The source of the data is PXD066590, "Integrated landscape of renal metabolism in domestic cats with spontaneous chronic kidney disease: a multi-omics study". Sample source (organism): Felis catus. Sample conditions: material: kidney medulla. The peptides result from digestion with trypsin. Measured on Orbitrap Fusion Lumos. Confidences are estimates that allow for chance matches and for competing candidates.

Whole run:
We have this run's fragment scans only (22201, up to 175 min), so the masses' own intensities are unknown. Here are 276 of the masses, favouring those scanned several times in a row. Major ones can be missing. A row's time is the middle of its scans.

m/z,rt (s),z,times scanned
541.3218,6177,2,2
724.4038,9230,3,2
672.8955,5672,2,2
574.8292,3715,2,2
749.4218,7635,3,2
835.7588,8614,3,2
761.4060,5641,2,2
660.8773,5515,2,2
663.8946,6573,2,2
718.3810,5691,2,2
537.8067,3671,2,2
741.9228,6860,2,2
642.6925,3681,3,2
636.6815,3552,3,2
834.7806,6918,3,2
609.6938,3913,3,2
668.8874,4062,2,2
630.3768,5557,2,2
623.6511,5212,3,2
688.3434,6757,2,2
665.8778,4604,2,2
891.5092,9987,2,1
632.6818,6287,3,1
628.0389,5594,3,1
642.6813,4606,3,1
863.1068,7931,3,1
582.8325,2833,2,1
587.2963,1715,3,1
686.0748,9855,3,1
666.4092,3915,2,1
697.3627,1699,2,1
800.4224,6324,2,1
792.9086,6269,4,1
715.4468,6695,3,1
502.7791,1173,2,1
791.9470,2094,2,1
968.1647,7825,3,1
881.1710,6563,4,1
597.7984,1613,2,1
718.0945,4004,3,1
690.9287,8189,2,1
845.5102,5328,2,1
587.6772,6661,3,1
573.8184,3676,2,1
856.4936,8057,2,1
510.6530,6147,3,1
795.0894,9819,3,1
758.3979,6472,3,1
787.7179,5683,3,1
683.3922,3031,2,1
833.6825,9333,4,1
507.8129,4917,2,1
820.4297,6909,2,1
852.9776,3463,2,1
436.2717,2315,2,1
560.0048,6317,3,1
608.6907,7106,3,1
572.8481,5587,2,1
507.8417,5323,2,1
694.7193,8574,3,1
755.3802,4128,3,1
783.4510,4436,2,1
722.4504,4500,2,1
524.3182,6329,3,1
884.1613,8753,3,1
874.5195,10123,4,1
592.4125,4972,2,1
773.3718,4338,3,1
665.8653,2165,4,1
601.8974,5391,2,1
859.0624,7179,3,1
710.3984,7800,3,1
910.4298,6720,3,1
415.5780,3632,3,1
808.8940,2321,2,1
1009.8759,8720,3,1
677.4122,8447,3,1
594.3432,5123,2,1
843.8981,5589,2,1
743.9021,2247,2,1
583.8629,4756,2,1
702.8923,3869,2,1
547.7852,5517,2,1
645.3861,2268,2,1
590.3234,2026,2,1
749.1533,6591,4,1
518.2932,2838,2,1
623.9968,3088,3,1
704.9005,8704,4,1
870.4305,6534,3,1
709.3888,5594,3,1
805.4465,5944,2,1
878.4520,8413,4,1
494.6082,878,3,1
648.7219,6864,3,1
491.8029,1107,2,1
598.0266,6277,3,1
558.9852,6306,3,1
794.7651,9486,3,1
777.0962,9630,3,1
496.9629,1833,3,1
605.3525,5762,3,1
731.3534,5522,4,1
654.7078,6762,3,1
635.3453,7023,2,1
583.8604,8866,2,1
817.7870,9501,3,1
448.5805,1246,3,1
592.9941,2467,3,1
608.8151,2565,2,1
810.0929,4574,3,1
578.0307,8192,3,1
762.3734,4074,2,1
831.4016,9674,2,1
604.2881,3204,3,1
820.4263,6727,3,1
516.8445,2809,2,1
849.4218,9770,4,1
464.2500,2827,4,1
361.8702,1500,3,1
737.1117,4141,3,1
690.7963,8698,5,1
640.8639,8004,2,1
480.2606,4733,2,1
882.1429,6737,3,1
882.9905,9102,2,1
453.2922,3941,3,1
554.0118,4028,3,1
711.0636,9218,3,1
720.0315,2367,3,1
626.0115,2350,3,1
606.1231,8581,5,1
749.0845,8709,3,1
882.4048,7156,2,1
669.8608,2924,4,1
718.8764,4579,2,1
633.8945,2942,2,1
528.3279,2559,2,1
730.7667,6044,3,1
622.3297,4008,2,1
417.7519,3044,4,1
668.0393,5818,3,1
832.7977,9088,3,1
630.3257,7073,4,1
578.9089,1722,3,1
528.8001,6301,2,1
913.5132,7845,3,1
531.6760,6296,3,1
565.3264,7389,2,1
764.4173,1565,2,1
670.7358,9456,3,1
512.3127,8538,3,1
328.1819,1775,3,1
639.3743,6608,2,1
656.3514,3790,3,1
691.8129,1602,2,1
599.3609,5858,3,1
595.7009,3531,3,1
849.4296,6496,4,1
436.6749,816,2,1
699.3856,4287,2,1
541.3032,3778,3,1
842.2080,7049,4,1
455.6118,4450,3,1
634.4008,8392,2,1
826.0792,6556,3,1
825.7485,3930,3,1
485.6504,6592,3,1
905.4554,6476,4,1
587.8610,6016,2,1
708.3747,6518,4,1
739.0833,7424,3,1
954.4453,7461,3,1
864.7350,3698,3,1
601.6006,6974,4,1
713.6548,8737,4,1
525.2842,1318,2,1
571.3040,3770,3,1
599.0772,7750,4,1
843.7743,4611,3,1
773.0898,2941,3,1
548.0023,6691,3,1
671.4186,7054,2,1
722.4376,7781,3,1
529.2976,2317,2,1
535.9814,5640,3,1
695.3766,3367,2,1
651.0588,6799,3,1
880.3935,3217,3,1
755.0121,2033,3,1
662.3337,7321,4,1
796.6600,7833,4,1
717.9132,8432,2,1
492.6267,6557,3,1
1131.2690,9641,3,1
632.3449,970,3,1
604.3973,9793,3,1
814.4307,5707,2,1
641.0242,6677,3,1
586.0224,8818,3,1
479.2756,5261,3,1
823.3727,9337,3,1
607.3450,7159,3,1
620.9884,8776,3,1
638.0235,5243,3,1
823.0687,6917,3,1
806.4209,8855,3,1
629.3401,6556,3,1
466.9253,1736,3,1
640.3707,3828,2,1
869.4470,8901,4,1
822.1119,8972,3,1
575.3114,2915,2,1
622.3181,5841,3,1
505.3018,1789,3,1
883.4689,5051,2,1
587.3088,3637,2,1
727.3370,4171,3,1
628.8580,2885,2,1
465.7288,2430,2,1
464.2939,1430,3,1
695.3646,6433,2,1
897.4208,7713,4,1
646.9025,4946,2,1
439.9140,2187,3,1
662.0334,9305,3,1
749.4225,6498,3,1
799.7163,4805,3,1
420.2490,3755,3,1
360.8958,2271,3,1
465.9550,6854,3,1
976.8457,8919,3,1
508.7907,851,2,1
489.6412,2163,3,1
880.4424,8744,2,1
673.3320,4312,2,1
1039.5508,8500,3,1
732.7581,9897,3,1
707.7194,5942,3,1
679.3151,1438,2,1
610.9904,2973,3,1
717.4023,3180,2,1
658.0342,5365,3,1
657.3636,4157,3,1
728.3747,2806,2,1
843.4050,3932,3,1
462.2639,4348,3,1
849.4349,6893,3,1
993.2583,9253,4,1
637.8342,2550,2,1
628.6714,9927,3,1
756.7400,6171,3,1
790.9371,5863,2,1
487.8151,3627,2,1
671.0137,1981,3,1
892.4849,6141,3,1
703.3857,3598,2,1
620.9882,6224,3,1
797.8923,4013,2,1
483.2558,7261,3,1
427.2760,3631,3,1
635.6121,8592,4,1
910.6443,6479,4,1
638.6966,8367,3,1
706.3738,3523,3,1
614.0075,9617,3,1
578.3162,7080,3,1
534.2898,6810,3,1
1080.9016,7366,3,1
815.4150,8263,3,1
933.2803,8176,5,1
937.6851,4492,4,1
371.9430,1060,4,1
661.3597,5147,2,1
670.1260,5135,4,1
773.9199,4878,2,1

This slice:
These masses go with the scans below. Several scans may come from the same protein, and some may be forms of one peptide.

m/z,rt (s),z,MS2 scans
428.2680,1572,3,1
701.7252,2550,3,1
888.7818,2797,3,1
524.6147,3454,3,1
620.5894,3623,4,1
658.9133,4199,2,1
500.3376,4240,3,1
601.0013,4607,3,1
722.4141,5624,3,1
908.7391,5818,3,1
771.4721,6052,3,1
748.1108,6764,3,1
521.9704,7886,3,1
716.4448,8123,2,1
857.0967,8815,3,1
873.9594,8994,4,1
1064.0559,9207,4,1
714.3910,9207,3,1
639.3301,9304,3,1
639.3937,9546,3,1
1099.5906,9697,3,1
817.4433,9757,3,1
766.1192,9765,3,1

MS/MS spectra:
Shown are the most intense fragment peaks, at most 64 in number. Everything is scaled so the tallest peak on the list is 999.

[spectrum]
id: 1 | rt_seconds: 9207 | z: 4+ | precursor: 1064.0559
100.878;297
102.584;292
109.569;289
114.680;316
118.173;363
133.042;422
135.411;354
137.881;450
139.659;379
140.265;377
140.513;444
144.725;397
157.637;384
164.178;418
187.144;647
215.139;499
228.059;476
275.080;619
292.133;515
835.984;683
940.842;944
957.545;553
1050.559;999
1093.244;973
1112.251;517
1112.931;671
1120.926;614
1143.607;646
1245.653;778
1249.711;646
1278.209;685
Marked peaks:
b24+++	1050.559
b25+++	1093.244
b21+++	940.842
b29+++	1245.653
b19++	1278.209
a2	187.144
b16++	1143.607
internal NC[+57.0215]	275.080
b13++	957.545
y2	292.133
b2	215.139
C(cam) immonium	133.042
Candidate: TIDDLEEK[+229.1629]LAQAK[+229.1629]EENVGLHQTLDQTLNELNC[+57.0215]I, 90%
Source protein: Tropomyosin 4 (TPM4, A0ABI7YWZ5)

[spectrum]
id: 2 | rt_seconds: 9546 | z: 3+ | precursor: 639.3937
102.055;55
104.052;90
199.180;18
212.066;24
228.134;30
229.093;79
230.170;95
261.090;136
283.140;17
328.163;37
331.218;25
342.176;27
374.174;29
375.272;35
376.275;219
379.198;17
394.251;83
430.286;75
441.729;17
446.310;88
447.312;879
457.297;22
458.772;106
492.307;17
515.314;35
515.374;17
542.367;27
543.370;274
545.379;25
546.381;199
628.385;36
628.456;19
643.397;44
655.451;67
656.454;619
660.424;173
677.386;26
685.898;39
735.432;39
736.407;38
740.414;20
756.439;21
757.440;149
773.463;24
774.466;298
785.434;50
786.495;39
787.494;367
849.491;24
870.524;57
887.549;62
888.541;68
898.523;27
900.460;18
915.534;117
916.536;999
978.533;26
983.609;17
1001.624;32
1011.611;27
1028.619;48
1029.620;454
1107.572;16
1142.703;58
Marked peaks:
b6	916.536
y2	447.312
b4	656.454
b7	1029.620
b5	787.494
y5	774.466
b3	543.370
y1	376.275
y3	546.381
y4	660.424
y5-NH3	757.440
internal ME	261.090
whole tag	230.170
M immonium	104.052
internal NN	229.093
b2	430.286
a6	888.541
y6	887.549
b8	1142.703
y6-NH3	870.524
E immonium	102.055
y4-NH3	643.397
y11-NH3++	735.432
internal NNV	328.163
a7	1001.624
internal IN	228.134
internal IME	374.174
b6-H2O	898.523
b7-H2O	1011.611
internal INN	342.176
b1	331.218
a4	628.456
y7-NH3++	492.307
y7-NH3	983.609
a3	515.374
Candidate: [+229.1629]-TVLIMELINNVAK[+229.1629], 99%
Source protein: ATP synthase subunit beta (ATP5F1B, A0ABI7XJT4)

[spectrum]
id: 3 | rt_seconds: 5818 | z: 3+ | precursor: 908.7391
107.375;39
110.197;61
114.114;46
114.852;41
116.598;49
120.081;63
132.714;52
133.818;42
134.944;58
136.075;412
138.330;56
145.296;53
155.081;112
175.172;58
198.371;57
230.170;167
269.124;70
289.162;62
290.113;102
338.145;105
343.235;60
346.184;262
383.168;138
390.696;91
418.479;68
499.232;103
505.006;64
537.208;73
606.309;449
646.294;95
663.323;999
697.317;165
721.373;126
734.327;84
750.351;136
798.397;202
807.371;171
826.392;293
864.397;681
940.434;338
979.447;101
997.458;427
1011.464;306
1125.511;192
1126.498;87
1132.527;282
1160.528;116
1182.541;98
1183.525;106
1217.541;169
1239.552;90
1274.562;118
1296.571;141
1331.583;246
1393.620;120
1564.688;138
Marked peaks:
y10	864.397
b4	606.309
b8	997.458
Y immonium	136.075
b7	940.434
y11	1011.464
b6	826.392
a9	1132.527
y4	346.184
b12	1331.583
a6	798.397
y12	1125.511
y9	807.371
b10	1217.541
whole tag	230.170
y16++	697.317
y15	1296.571
internal PGGGN	383.168
y19	1564.688
y8	750.351
y16	1393.620
b11	1274.562
b9	1160.528
internal GP	155.081
b8-H2O	979.447
y7-NH3	646.294
y14	1239.552
internal GGGP	269.124
F immonium	120.081
y3	289.162
Candidate: [+229.1629]-GFGDGYNGYGGGPGGGNFGGSPGYGGGR, 99%
Source protein: Heterogeneous nuclear ribonucleoproteins A2/B1 (HNRNPA2B1, A0ABI7XMU6)

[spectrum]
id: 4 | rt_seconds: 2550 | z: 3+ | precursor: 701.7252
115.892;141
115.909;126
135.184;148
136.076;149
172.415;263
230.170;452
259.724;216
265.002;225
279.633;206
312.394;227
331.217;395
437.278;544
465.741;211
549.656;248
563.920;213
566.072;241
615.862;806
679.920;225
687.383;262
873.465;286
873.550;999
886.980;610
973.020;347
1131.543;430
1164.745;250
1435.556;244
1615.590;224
Marked peaks:
y5	873.550
y9++	615.862
y14++	886.980
y5++	437.278
whole tag	230.170
b9	1131.543
b1	331.217
Candidate: [+229.1629]-TPTQTN[+0.9840]GSNVPFK[+229.1629]PR, 75% / another sequence or form, 25%
Source protein: General transcription factor IIi (GTF2I, A0ABI7YDT9), if the peptide is right

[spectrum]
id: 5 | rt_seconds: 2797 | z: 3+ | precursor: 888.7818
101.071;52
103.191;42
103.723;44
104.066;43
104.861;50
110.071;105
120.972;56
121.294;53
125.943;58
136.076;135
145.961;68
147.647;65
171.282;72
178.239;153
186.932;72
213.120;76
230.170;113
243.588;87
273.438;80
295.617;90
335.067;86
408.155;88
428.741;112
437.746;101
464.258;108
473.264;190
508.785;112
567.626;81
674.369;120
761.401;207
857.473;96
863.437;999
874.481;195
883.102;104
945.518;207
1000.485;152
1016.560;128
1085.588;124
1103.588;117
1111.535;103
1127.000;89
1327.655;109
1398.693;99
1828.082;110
Marked peaks:
y8	863.437
b6	761.401
b8	945.518
b7	874.481
y9	1000.485
Y immonium	136.076
b9	1016.560
b10-H2O	1085.588
b5	674.369
b10	1103.588
whole tag	230.170
y12	1327.655
H immonium	110.071
precursor-NH3+++	883.102
y10-NH3	1111.535
y13	1398.693
Q immonium	101.071
Candidate: [+229.1629]-AQSSASLAASYAAQQHPQAAASYR, 90%
Source protein: RRM domain-containing protein (RBM14, A0ABI8ARP5)

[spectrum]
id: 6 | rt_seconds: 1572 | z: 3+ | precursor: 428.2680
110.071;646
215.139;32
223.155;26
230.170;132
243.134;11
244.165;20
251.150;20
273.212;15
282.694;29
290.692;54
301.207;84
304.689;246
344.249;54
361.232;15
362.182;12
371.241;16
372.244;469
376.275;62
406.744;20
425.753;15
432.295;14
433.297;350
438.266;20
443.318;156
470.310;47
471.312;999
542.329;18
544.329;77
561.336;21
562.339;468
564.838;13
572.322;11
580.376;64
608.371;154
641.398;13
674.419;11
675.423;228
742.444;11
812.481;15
Marked peaks:
y3	562.339
y2	433.297
y4	675.423
whole tag	230.170
y3-H2O	544.329
y1	376.275
precursor++	641.398
Candidate: [+229.1629]-LYTLEGK[+229.1629] with an M+1 precursor, 95%
Source protein: Doublecortin domain-containing protein (DCDC2, A0ABI7ZFQ0)

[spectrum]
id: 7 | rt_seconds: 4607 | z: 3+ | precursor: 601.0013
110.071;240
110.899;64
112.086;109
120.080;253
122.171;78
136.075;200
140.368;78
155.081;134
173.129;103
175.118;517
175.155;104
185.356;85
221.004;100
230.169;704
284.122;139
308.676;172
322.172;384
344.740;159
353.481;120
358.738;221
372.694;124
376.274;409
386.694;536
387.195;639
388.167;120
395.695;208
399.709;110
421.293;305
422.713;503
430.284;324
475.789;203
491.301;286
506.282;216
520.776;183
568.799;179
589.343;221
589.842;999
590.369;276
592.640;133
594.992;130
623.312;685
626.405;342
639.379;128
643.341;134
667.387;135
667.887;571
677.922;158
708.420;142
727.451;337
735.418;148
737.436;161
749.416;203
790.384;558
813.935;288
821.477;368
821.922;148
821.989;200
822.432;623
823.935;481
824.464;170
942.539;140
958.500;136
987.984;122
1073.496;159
Marked peaks:
b6++	589.842
whole tag	230.169
y5	623.312
b8++	667.887
y1	175.118
b10++	813.935
F immonium	120.080
b2++	358.738
b9++	749.416
b4++	475.789
Y immonium	136.075
precursor-H2O+++	594.992
b7++	639.379
R-NH3 immonium	112.086
Candidate: [+229.1629]-K[+229.1629]EFSIDVGYER, 98%
Source protein: Actin related protein 3 (ACTR3, A0ABI7YWM1)

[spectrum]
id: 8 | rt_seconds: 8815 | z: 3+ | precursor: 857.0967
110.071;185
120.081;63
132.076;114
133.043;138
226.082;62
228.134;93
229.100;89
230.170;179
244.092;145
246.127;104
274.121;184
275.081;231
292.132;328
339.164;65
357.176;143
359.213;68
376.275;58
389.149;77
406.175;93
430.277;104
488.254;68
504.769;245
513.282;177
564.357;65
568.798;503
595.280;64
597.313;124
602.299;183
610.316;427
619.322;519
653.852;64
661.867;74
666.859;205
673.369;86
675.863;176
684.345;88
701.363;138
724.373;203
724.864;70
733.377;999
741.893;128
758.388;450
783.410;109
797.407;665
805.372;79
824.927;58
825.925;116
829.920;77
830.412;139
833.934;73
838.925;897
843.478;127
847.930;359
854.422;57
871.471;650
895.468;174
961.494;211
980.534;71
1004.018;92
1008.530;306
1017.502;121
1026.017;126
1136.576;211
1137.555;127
Marked peaks:
b11++	733.377
b13-H2O++	838.925
b12++	797.407
b6	871.471
b9++	619.322
b8++	568.798
b5	758.388
b9-H2O++	610.316
b13++	847.930
y2	292.132
b7	1008.530
b7++	504.769
internal NC[+57.0215]	275.081
b15++	961.494
b10-H2O++	666.859
b11-H2O++	724.373
H immonium	110.071
y2-H2O	274.121
b3	602.299
whole tag	230.170
b10++	675.863
b14-H2O++	895.468
internal EN	244.092
internal LDQ	357.176
C(cam) immonium	133.043
b4	701.363
a6	843.478
b16++	1026.017
b16-NH3++	1017.502
y3	406.175
internal LN	228.134
b4-NH3	684.345
a4	673.369
y3-NH3	389.149
a7	980.534
b11-NH3++	724.864
b2	488.254
b1	359.213
internal EN-H2O	226.082
Candidate: [+229.1629]-EENVGLHQTLDQTLNELNC[+57.0215]I, 99%
Source protein: Tropomyosin 4 (TPM4, A0ABI7YWZ5)

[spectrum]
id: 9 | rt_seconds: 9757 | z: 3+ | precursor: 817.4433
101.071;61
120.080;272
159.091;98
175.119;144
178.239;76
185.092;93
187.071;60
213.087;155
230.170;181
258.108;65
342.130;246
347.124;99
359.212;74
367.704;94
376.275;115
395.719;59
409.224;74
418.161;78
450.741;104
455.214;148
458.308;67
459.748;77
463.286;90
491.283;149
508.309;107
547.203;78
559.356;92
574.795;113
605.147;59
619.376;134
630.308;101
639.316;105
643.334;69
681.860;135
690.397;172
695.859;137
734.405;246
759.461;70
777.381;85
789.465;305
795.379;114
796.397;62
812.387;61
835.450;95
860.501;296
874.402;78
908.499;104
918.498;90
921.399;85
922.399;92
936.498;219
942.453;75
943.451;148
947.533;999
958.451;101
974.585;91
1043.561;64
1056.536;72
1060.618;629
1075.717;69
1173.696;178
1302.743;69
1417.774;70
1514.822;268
Marked peaks:
y9	947.533
y10	1060.618
y7	789.465
y8	860.501
F immonium	120.080
y14	1514.822
internal PDE	342.130
b5	734.405
b7	936.498
whole tag	230.170
y11	1173.696
y6	690.397
internal PD	213.087
internal PDEL	455.214
y1	175.119
b11++	695.859
b4	619.376
b9++	574.795
b10++	639.316
a7	908.499
b10-H2O++	630.308
b6	835.450
b5++	367.704
internal PD-CO	185.092
y5	559.356
b7-H2O++	459.748
b6-H2O++	409.224
y13	1417.774
y12	1302.743
y4	458.308
Candidate: GGFK[+229.1629]DTTPDELLSAVMTAVLR, 99%
Source protein: Acetyl-CoA acyltransferase 1 (ACAA1, A0ABI7WP67)

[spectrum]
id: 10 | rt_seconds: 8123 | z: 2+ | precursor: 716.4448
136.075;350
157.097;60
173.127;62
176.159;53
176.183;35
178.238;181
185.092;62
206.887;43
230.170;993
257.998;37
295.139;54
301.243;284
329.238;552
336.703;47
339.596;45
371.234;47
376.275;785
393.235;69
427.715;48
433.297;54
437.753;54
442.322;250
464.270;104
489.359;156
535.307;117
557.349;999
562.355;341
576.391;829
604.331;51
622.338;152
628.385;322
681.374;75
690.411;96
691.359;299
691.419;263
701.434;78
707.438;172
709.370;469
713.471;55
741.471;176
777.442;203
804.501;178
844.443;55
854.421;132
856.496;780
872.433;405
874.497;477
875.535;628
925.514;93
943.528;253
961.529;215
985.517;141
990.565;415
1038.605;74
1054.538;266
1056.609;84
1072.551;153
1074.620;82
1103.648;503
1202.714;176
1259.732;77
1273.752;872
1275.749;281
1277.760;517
Marked peaks:
b3	557.349
whole tag	230.170
y3	576.391
y1	376.275
b6	856.496
y6	875.535
b1	329.238
y8	1103.648
y7	990.565
b4	628.385
a1	301.243
y4	691.419
b7	943.528
b2	442.322
y5	804.501
b5	741.471
precursor-H2O++	707.438
y2	489.359
b7-H2O	925.514
b8	1056.609
b8-H2O	1038.605
a5	713.471
Candidate: [+229.1629]-VLDALDSIK[+229.1629], 99%
Source protein: Carbonic anhydrase (CA2, A0ABI7XXV4)
Probably mixed in: [+229.1629]-YAASSYLSLSPSQWK[+229.1629], 3+, precursor 716.06. Ions: b2 464.270, b3 535.307, y2 562.355, b4 622.338, y3 690.411, b5 709.370, y4 777.442, b6 872.433, y5 874.497, y6 961.529, b7 985.517, b8 1072.551, y7 1074.620

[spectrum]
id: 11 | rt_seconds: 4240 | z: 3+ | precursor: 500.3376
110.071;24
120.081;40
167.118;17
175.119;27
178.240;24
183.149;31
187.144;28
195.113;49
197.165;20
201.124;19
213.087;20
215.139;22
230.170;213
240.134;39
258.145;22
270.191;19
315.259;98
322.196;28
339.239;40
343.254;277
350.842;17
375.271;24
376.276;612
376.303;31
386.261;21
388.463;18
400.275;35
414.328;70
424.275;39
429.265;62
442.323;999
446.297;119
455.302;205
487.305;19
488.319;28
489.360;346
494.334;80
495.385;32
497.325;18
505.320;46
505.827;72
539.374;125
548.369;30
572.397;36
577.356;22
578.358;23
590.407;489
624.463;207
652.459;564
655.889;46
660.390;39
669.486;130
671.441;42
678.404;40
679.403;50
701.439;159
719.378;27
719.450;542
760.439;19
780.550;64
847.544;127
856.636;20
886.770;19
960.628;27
Marked peaks:
y1	376.276
y4	719.450
y3	590.407
y2	489.360
whole tag	230.170
b6++	455.302
y4-H2O	701.439
b6-H2O++	446.297
precursor-H2O+++	494.334
b7++	505.827
b5	780.550
y3-H2O	572.397
internal TI-CO	187.144
internal TI	215.139
internal K[+229.1629]E	487.305
Candidate: LVPLK[+229.1629]ETIK[+229.1629], 95%
Source protein: ATP synthase subunit beta (ATP5F1B, A0ABI7XJT4)

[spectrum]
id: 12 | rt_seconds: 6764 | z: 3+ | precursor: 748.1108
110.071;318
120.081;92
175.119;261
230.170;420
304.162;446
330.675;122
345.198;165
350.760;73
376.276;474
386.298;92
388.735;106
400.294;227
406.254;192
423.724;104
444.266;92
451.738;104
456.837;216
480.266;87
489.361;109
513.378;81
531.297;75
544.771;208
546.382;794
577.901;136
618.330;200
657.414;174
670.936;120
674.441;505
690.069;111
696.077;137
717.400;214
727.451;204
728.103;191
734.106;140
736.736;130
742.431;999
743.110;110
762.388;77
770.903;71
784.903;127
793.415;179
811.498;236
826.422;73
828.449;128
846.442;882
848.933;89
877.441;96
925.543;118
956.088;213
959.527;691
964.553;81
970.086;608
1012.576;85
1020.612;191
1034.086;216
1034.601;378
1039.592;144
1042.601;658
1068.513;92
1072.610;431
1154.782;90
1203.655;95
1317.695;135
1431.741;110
Marked peaks:
precursor-NH3+++	742.431
b13++	970.086
y2	304.162
whole tag	230.170
b14++	1034.601
y1	175.119
b3++	400.294
b4++	456.837
y9++	544.771
b6++	577.901
y14++	828.449
y5++	330.675
b8++	670.936
y7++	451.738
b6	1154.782
b5++	513.378
b2++	350.760
Candidate: [+229.1629]-K[+229.1629]LVILEGELERAEER, 99%
Source protein: Tropomyosin 4 (TPM4, A0ABI7YWZ5)
Probably mixed in: [+229.1629]-DVSSVELLMNNHQGIK[+229.1629], 3+, precursor 748.08. Ions: y1 376.276, b2 444.266, y2 489.361, b3 531.297, y3 546.382, b4 618.330, y4 674.441, b5 717.400, y5 811.498, b6 846.442, y6 925.543, b7 959.527, y7 1039.592, b8 1072.610, b9 1203.655, b10 1317.695, b11 1431.741

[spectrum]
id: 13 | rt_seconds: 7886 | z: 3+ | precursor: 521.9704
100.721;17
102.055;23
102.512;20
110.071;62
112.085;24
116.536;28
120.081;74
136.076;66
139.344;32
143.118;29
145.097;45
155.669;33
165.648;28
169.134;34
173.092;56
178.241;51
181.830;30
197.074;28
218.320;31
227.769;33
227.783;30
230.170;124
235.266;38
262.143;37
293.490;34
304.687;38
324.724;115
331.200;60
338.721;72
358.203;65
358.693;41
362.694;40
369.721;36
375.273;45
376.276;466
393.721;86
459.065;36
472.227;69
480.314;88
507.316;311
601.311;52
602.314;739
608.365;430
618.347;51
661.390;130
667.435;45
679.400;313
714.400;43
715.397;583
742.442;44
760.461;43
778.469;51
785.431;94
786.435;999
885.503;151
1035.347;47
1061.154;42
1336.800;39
Marked peaks:
b5	786.435
b3	602.314
b4	715.397
y1	376.276
y3	608.365
y4	679.400
y2	507.316
b6	885.503
y4-H2O	661.390
whole tag	230.170
y4-H2O++	331.200
internal AT	173.092
y5	778.469
internal AT-CO	145.097
y5-H2O	760.461
y3++	304.687
Candidate: [+229.1629]-AWDIAVATMK[+229.1629], 99%
Source protein: peptidylprolyl isomerase (FKBP4, A0ABI7Z705)

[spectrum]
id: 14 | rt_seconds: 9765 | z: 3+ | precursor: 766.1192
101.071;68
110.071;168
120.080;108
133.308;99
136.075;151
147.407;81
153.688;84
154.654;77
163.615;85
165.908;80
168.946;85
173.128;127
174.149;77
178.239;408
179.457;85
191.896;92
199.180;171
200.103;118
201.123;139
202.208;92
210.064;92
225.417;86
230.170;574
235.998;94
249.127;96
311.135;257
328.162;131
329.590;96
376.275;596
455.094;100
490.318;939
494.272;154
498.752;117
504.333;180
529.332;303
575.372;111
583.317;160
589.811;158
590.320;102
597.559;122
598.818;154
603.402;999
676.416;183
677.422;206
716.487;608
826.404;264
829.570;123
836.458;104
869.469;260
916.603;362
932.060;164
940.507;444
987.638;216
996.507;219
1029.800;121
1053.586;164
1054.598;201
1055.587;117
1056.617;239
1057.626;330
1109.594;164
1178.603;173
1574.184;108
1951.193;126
Marked peaks:
y3	603.402
y2	490.318
y4	716.487
y1	376.275
whole tag	230.170
y6	916.603
b8	826.404
b3-NH3	311.135
b10	996.507
y7	987.638
b11	1109.594
b6	583.317
b5-H2O	494.272
internal IS	201.123
b3	328.162
internal IS-CO	173.128
y17-H2O	1951.193
y5	829.570
b2	200.103
a1	101.071
Candidate: QAQLAAENLGISLASLLLNK[+229.1629], 99%
Source protein: Porphobilinogen deaminase (HMBS, D3W810)

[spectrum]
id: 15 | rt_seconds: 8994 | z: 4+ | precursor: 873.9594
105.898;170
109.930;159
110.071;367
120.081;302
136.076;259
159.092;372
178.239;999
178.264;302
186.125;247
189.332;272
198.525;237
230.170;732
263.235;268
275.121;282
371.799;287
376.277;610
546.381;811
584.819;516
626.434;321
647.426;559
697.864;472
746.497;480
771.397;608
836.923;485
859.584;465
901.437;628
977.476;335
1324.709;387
Marked peaks:
y3	546.381
whole tag	230.170
b14++	901.437
y1	376.277
b12++	771.397
y4	647.426
b9++	584.819
b13++	836.923
y5	746.497
b11++	697.864
y6	859.584
H immonium	110.071
F immonium	120.081
Candidate: [+229.1629]-QFAAIHAEAPEFMEM[+15.9949]SVEQEILVTGIK[+229.1629], 90%
Source protein: ATP synthase subunit beta (ATP5F1B, A0ABI7XJT4)

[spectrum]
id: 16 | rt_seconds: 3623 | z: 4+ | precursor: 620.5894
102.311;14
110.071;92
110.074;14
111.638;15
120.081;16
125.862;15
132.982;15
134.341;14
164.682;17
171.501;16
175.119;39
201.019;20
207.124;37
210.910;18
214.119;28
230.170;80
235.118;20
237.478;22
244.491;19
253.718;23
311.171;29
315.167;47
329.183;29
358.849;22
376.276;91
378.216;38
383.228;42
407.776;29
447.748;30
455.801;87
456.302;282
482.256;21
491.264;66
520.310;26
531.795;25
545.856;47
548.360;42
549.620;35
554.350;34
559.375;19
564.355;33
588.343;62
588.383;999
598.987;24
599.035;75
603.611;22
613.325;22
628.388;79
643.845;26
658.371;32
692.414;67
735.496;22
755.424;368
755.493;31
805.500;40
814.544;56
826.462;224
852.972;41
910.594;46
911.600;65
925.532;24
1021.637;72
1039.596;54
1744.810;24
Marked peaks:
H immonium	110.071
y1	376.276
whole tag	230.170
b4	628.388
y5	692.414
b7++	491.264
b5++	383.228
y6	805.500
y3	564.355
b6++	447.748
y8++	520.310
y10++	643.845
b8-H2O++	531.795
y7-NH3	925.532
b7-H2O++	482.256
Candidate: [+229.1629]-ALVDHESVISC[+57.0215]PHLGASTK[+229.1629], 99%
Source protein: D-3-phosphoglycerate dehydrogenase (PHGDH, A0ABI8A0S0)

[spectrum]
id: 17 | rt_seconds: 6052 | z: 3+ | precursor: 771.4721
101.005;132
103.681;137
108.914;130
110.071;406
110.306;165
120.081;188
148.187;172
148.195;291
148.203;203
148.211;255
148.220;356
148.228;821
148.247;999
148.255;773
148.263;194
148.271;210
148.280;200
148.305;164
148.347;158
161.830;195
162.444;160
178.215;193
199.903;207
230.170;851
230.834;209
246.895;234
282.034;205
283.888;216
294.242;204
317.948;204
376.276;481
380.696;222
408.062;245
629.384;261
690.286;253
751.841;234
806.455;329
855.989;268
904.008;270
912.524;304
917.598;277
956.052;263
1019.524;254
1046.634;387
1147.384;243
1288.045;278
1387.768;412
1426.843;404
Marked peaks:
whole tag	230.170
y1	376.276
y11	1426.843
y7	1046.634
b11++	806.455
b13++	912.524
y6	917.598
b13-NH3++	904.008
b12++	855.989
Candidate: [+229.1629]-EVAK[+229.1629]PSPVESEVLLK[+229.1629], 98%
Source protein: Enoyl reductase (ER) domain-containing protein (TP53I3, A0ABI7X012)

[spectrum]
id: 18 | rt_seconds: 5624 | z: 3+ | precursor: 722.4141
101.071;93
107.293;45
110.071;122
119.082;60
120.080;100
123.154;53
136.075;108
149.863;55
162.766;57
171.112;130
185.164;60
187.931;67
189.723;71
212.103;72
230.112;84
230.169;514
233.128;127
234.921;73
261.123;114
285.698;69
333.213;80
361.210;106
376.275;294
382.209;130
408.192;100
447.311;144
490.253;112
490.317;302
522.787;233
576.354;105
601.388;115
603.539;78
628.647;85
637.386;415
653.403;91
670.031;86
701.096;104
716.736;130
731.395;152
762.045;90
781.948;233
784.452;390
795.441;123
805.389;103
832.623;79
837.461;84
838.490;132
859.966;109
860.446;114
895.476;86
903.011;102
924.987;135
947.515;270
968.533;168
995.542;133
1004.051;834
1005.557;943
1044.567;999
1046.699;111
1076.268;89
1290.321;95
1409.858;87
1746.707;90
Marked peaks:
whole tag	230.169
y1	376.275
y9++	781.948
b4	731.395
y2	447.311
y10++	838.490
precursor-NH3+++	716.736
b9++	795.441
b5	860.446
b2	490.253
y5	1046.699
b10++	859.966
b1	361.210
y3	576.354
y11++	903.011
Q immonium	101.071
y7++	653.403
b11++	895.476
a1	333.213
Candidate: [+229.1629]-MELQEMQLK[+229.1629]EAK[+229.1629], 50% / [+229.1629]-MEIQEMQLK[+229.1629]EAK[+229.1629], 50%
Mass alone cannot separate the I and L versions.
Source protein: Tropomyosin 4 (TPM4, A0ABI7YWZ5)

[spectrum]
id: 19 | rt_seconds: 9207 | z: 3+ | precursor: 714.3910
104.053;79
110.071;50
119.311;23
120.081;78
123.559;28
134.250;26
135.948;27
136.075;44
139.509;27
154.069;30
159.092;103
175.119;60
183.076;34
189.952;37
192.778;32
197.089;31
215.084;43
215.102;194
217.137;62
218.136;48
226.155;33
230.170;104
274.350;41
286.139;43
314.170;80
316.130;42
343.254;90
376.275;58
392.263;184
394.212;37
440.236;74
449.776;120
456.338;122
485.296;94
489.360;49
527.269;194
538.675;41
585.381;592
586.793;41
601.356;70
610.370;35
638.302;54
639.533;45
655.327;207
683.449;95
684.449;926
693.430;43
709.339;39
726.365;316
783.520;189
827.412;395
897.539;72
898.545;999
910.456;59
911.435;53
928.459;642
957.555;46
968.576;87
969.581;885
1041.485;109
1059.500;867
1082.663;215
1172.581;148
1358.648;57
Marked peaks:
b6	898.545
b4	684.449
b7	969.581
y9	1059.500
y8	928.459
b3	585.381
y7	827.412
y6	726.365
b8	1082.663
y5	655.327
y4	527.269
internal VD	215.102
b5	783.520
y10	1172.581
b2	456.338
y9-H2O	1041.485
whole tag	230.170
b1	343.254
internal VVD	314.170
M immonium	104.053
y3	440.236
y1	175.119
y8-H2O	910.456
y12	1358.648
y5-NH3	638.302
y8-NH3	911.435
H immonium	110.071
internal VDA	286.139
y10++	586.793
y6-NH3	709.339
Candidate: [+229.1629]-IIEVVDAIMTTAQSHQR, 99%
Source protein: ATP-dependent 6-phosphofructokinase (PFKP, A0ABI7YTJ9)

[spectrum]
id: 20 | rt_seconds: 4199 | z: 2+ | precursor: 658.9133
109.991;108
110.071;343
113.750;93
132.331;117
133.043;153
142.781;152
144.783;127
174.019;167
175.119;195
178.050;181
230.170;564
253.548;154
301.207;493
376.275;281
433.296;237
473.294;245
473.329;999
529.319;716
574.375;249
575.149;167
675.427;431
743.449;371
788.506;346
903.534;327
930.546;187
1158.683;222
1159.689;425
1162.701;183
Marked peaks:
y2	473.329
b3	529.319
whole tag	230.170
b1	301.207
y4	675.427
b5	743.449
y5	788.506
y6	903.534
y1	376.275
y3	574.375
Candidate: [+229.1629]-AIDITTPK[+229.1629], 99%
Source protein: PC4 and SFRS1-interacting protein (PSIP1, Q66T72)

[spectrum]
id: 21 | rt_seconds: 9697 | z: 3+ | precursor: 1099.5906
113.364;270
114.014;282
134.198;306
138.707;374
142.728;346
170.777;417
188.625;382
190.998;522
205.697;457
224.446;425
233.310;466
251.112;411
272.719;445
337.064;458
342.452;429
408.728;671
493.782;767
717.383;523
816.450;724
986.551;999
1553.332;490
Marked peaks:
b8	986.551
b6	816.450
b5	717.383
Candidate: [+229.1629]-MGVEAVVALLQATPETPAC[+57.0215]VVSLSGNQAVR, 60% / another sequence or form, 40%
Source protein: ATP-dependent 6-phosphofructokinase (PFKP, A0ABI7YTJ9), if the peptide is right

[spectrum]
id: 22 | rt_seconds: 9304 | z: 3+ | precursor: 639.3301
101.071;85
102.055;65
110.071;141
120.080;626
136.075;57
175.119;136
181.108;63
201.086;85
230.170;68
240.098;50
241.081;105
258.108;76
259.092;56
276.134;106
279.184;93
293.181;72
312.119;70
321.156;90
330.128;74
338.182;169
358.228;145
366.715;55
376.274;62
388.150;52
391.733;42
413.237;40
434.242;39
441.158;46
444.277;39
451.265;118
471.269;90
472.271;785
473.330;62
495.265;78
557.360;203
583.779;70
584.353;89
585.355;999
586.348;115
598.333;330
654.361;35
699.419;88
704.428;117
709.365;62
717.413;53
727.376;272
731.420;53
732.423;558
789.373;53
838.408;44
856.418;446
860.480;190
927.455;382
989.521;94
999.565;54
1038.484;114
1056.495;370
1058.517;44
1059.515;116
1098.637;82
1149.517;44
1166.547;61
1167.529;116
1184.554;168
Marked peaks:
b3	585.355
b2	472.271
F immonium	120.080
b4	732.423
y6	856.418
y7	927.455
y8	1056.495
y4	598.333
y5	727.376
a3	557.360
b5	860.480
y2	338.182
y9	1184.554
b1	358.228
y1	175.119
y3	451.265
a4	704.428
y9-NH3	1167.529
y8-H2O	1038.484
internal FQ	276.134
internal EE-H2O	241.081
b6	989.521
y2-NH3	321.156
Q immonium	101.071
internal EA	201.086
internal QE	258.108
internal EAE	330.128
y9-H2O++	583.779
internal EAE-H2O	312.119
whole tag	230.170
E immonium	102.055
y5-H2O	709.365
y9-H2O	1166.547
Y immonium	136.075
internal EE	259.092
internal QE-H2O	240.098
y6-H2O	838.408
a2	444.277
y3-NH3	434.242
Candidate: [+229.1629]-QNLFQEAEEFLYR, 99%
Source protein: Proteasome activator complex subunit 2 (PSME2, A0ABI7ZZT3)

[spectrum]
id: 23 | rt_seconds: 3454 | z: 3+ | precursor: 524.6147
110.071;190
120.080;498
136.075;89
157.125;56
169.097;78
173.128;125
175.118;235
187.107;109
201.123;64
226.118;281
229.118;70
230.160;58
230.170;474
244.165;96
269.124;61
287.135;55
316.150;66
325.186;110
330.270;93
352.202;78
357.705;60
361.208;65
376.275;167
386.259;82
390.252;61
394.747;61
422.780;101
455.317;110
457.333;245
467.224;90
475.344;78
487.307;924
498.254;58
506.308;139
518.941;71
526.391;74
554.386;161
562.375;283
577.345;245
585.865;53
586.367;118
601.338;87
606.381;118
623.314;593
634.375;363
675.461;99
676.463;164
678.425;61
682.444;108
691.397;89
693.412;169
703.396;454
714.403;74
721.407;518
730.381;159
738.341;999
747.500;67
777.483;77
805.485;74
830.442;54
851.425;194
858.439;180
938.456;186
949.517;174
Relative to scan 7, this peptide measures about 229.16 Da lighter. The peaks in common include that scan's y1 and y5. Moved by the same mass, divided by the ion's charge: that scan's b4++ to 361.208.
Marked peaks:
y6	738.341
b2	487.307
y5	623.314
b4	721.407
F immonium	120.080
whole tag	230.170
b4-H2O	703.396
b3	634.375
y1	175.118
y7	851.425
y8	938.456
b6	949.517
a4	693.412
internal SI-CO	173.128
a3	606.381
a1	330.270
y3	467.224
Y immonium	136.075
b4-H2O++	352.202
precursor-NH3+++	518.941
internal ID	229.118
internal SID	316.150
b4++	361.208
internal SI	201.123
y2-NH3	287.135
Candidate: K[+229.1629]EFSIDVGYER, 90%
Source protein: Actin related protein 3 (ACTR3, A0ABI7YWM1)

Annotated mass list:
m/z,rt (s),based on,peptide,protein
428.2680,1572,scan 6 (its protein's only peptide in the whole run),[+229.1629]-LYTLEGK[+229.1629] with an M+1 precursor,DCDC2 (rests on one peptide)
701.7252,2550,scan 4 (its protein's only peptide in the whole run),[+229.1629]-TPTQTN[+0.9840]GSNVPFK[+229.1629]PR (uncertain),"GTF2I, if the peptide is right (rests on one peptide)"
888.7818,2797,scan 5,[+229.1629]-AQSSASLAASYAAQQHPQAAASYR,RBM14
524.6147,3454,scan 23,K[+229.1629]EFSIDVGYER,ACTR3
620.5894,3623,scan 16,[+229.1629]-ALVDHESVISC[+57.0215]PHLGASTK[+229.1629],PHGDH
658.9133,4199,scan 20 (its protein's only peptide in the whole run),[+229.1629]-AIDITTPK[+229.1629],PSIP1 (rests on one peptide)
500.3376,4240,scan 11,LVPLK[+229.1629]ETIK[+229.1629],ATP5F1B
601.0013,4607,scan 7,[+229.1629]-K[+229.1629]EFSIDVGYER,ACTR3
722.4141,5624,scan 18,[+229.1629]-MELQEMQLK[+229.1629]EAK[+229.1629] (I or L uncertain),TPM4
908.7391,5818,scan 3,[+229.1629]-GFGDGYNGYGGGPGGGNFGGSPGYGGGR,HNRNPA2B1
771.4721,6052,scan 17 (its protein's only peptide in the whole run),[+229.1629]-EVAK[+229.1629]PSPVESEVLLK[+229.1629],TP53I3 (rests on one peptide)
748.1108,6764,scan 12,[+229.1629]-K[+229.1629]LVILEGELERAEER,TPM4
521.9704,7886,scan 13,[+229.1629]-AWDIAVATMK[+229.1629],FKBP4
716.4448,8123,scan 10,[+229.1629]-VLDALDSIK[+229.1629],CA2
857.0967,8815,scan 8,[+229.1629]-EENVGLHQTLDQTLNELNC[+57.0215]I,TPM4
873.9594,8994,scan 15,[+229.1629]-QFAAIHAEAPEFMEM[+15.9949]SVEQEILVTGIK[+229.1629],ATP5F1B
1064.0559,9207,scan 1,TIDDLEEK[+229.1629]LAQAK[+229.1629]EENVGLHQTLDQTLNELNC[+57.0215]I,TPM4
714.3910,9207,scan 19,[+229.1629]-IIEVVDAIMTTAQSHQR,PFKP
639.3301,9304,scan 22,[+229.1629]-QNLFQEAEEFLYR,PSME2
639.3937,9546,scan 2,[+229.1629]-TVLIMELINNVAK[+229.1629],ATP5F1B
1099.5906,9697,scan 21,[+229.1629]-MGVEAVVALLQATPETPAC[+57.0215]VVSLSGNQAVR (uncertain),"PFKP, if the peptide is right"
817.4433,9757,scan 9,GGFK[+229.1629]DTTPDELLSAVMTAVLR,ACAA1
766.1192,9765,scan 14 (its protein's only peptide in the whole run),QAQLAAENLGISLASLLLNK[+229.1629],HMBS (rests on one peptide)

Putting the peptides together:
- Scans 1, 8, 12 and 18: 4 peptides of Tropomyosin 4 (TPM4, A0ABI7YWZ5). These scans cover residues 105-116, 132-146 and 216-248 of its 248 residues.
- Scans 2, 11 and 15: 3 peptides of ATP synthase subunit beta (ATP5F1B, A0ABI7XJT4). These scans cover residues 162-188, 213-225 and 481-489 of its 528 residues.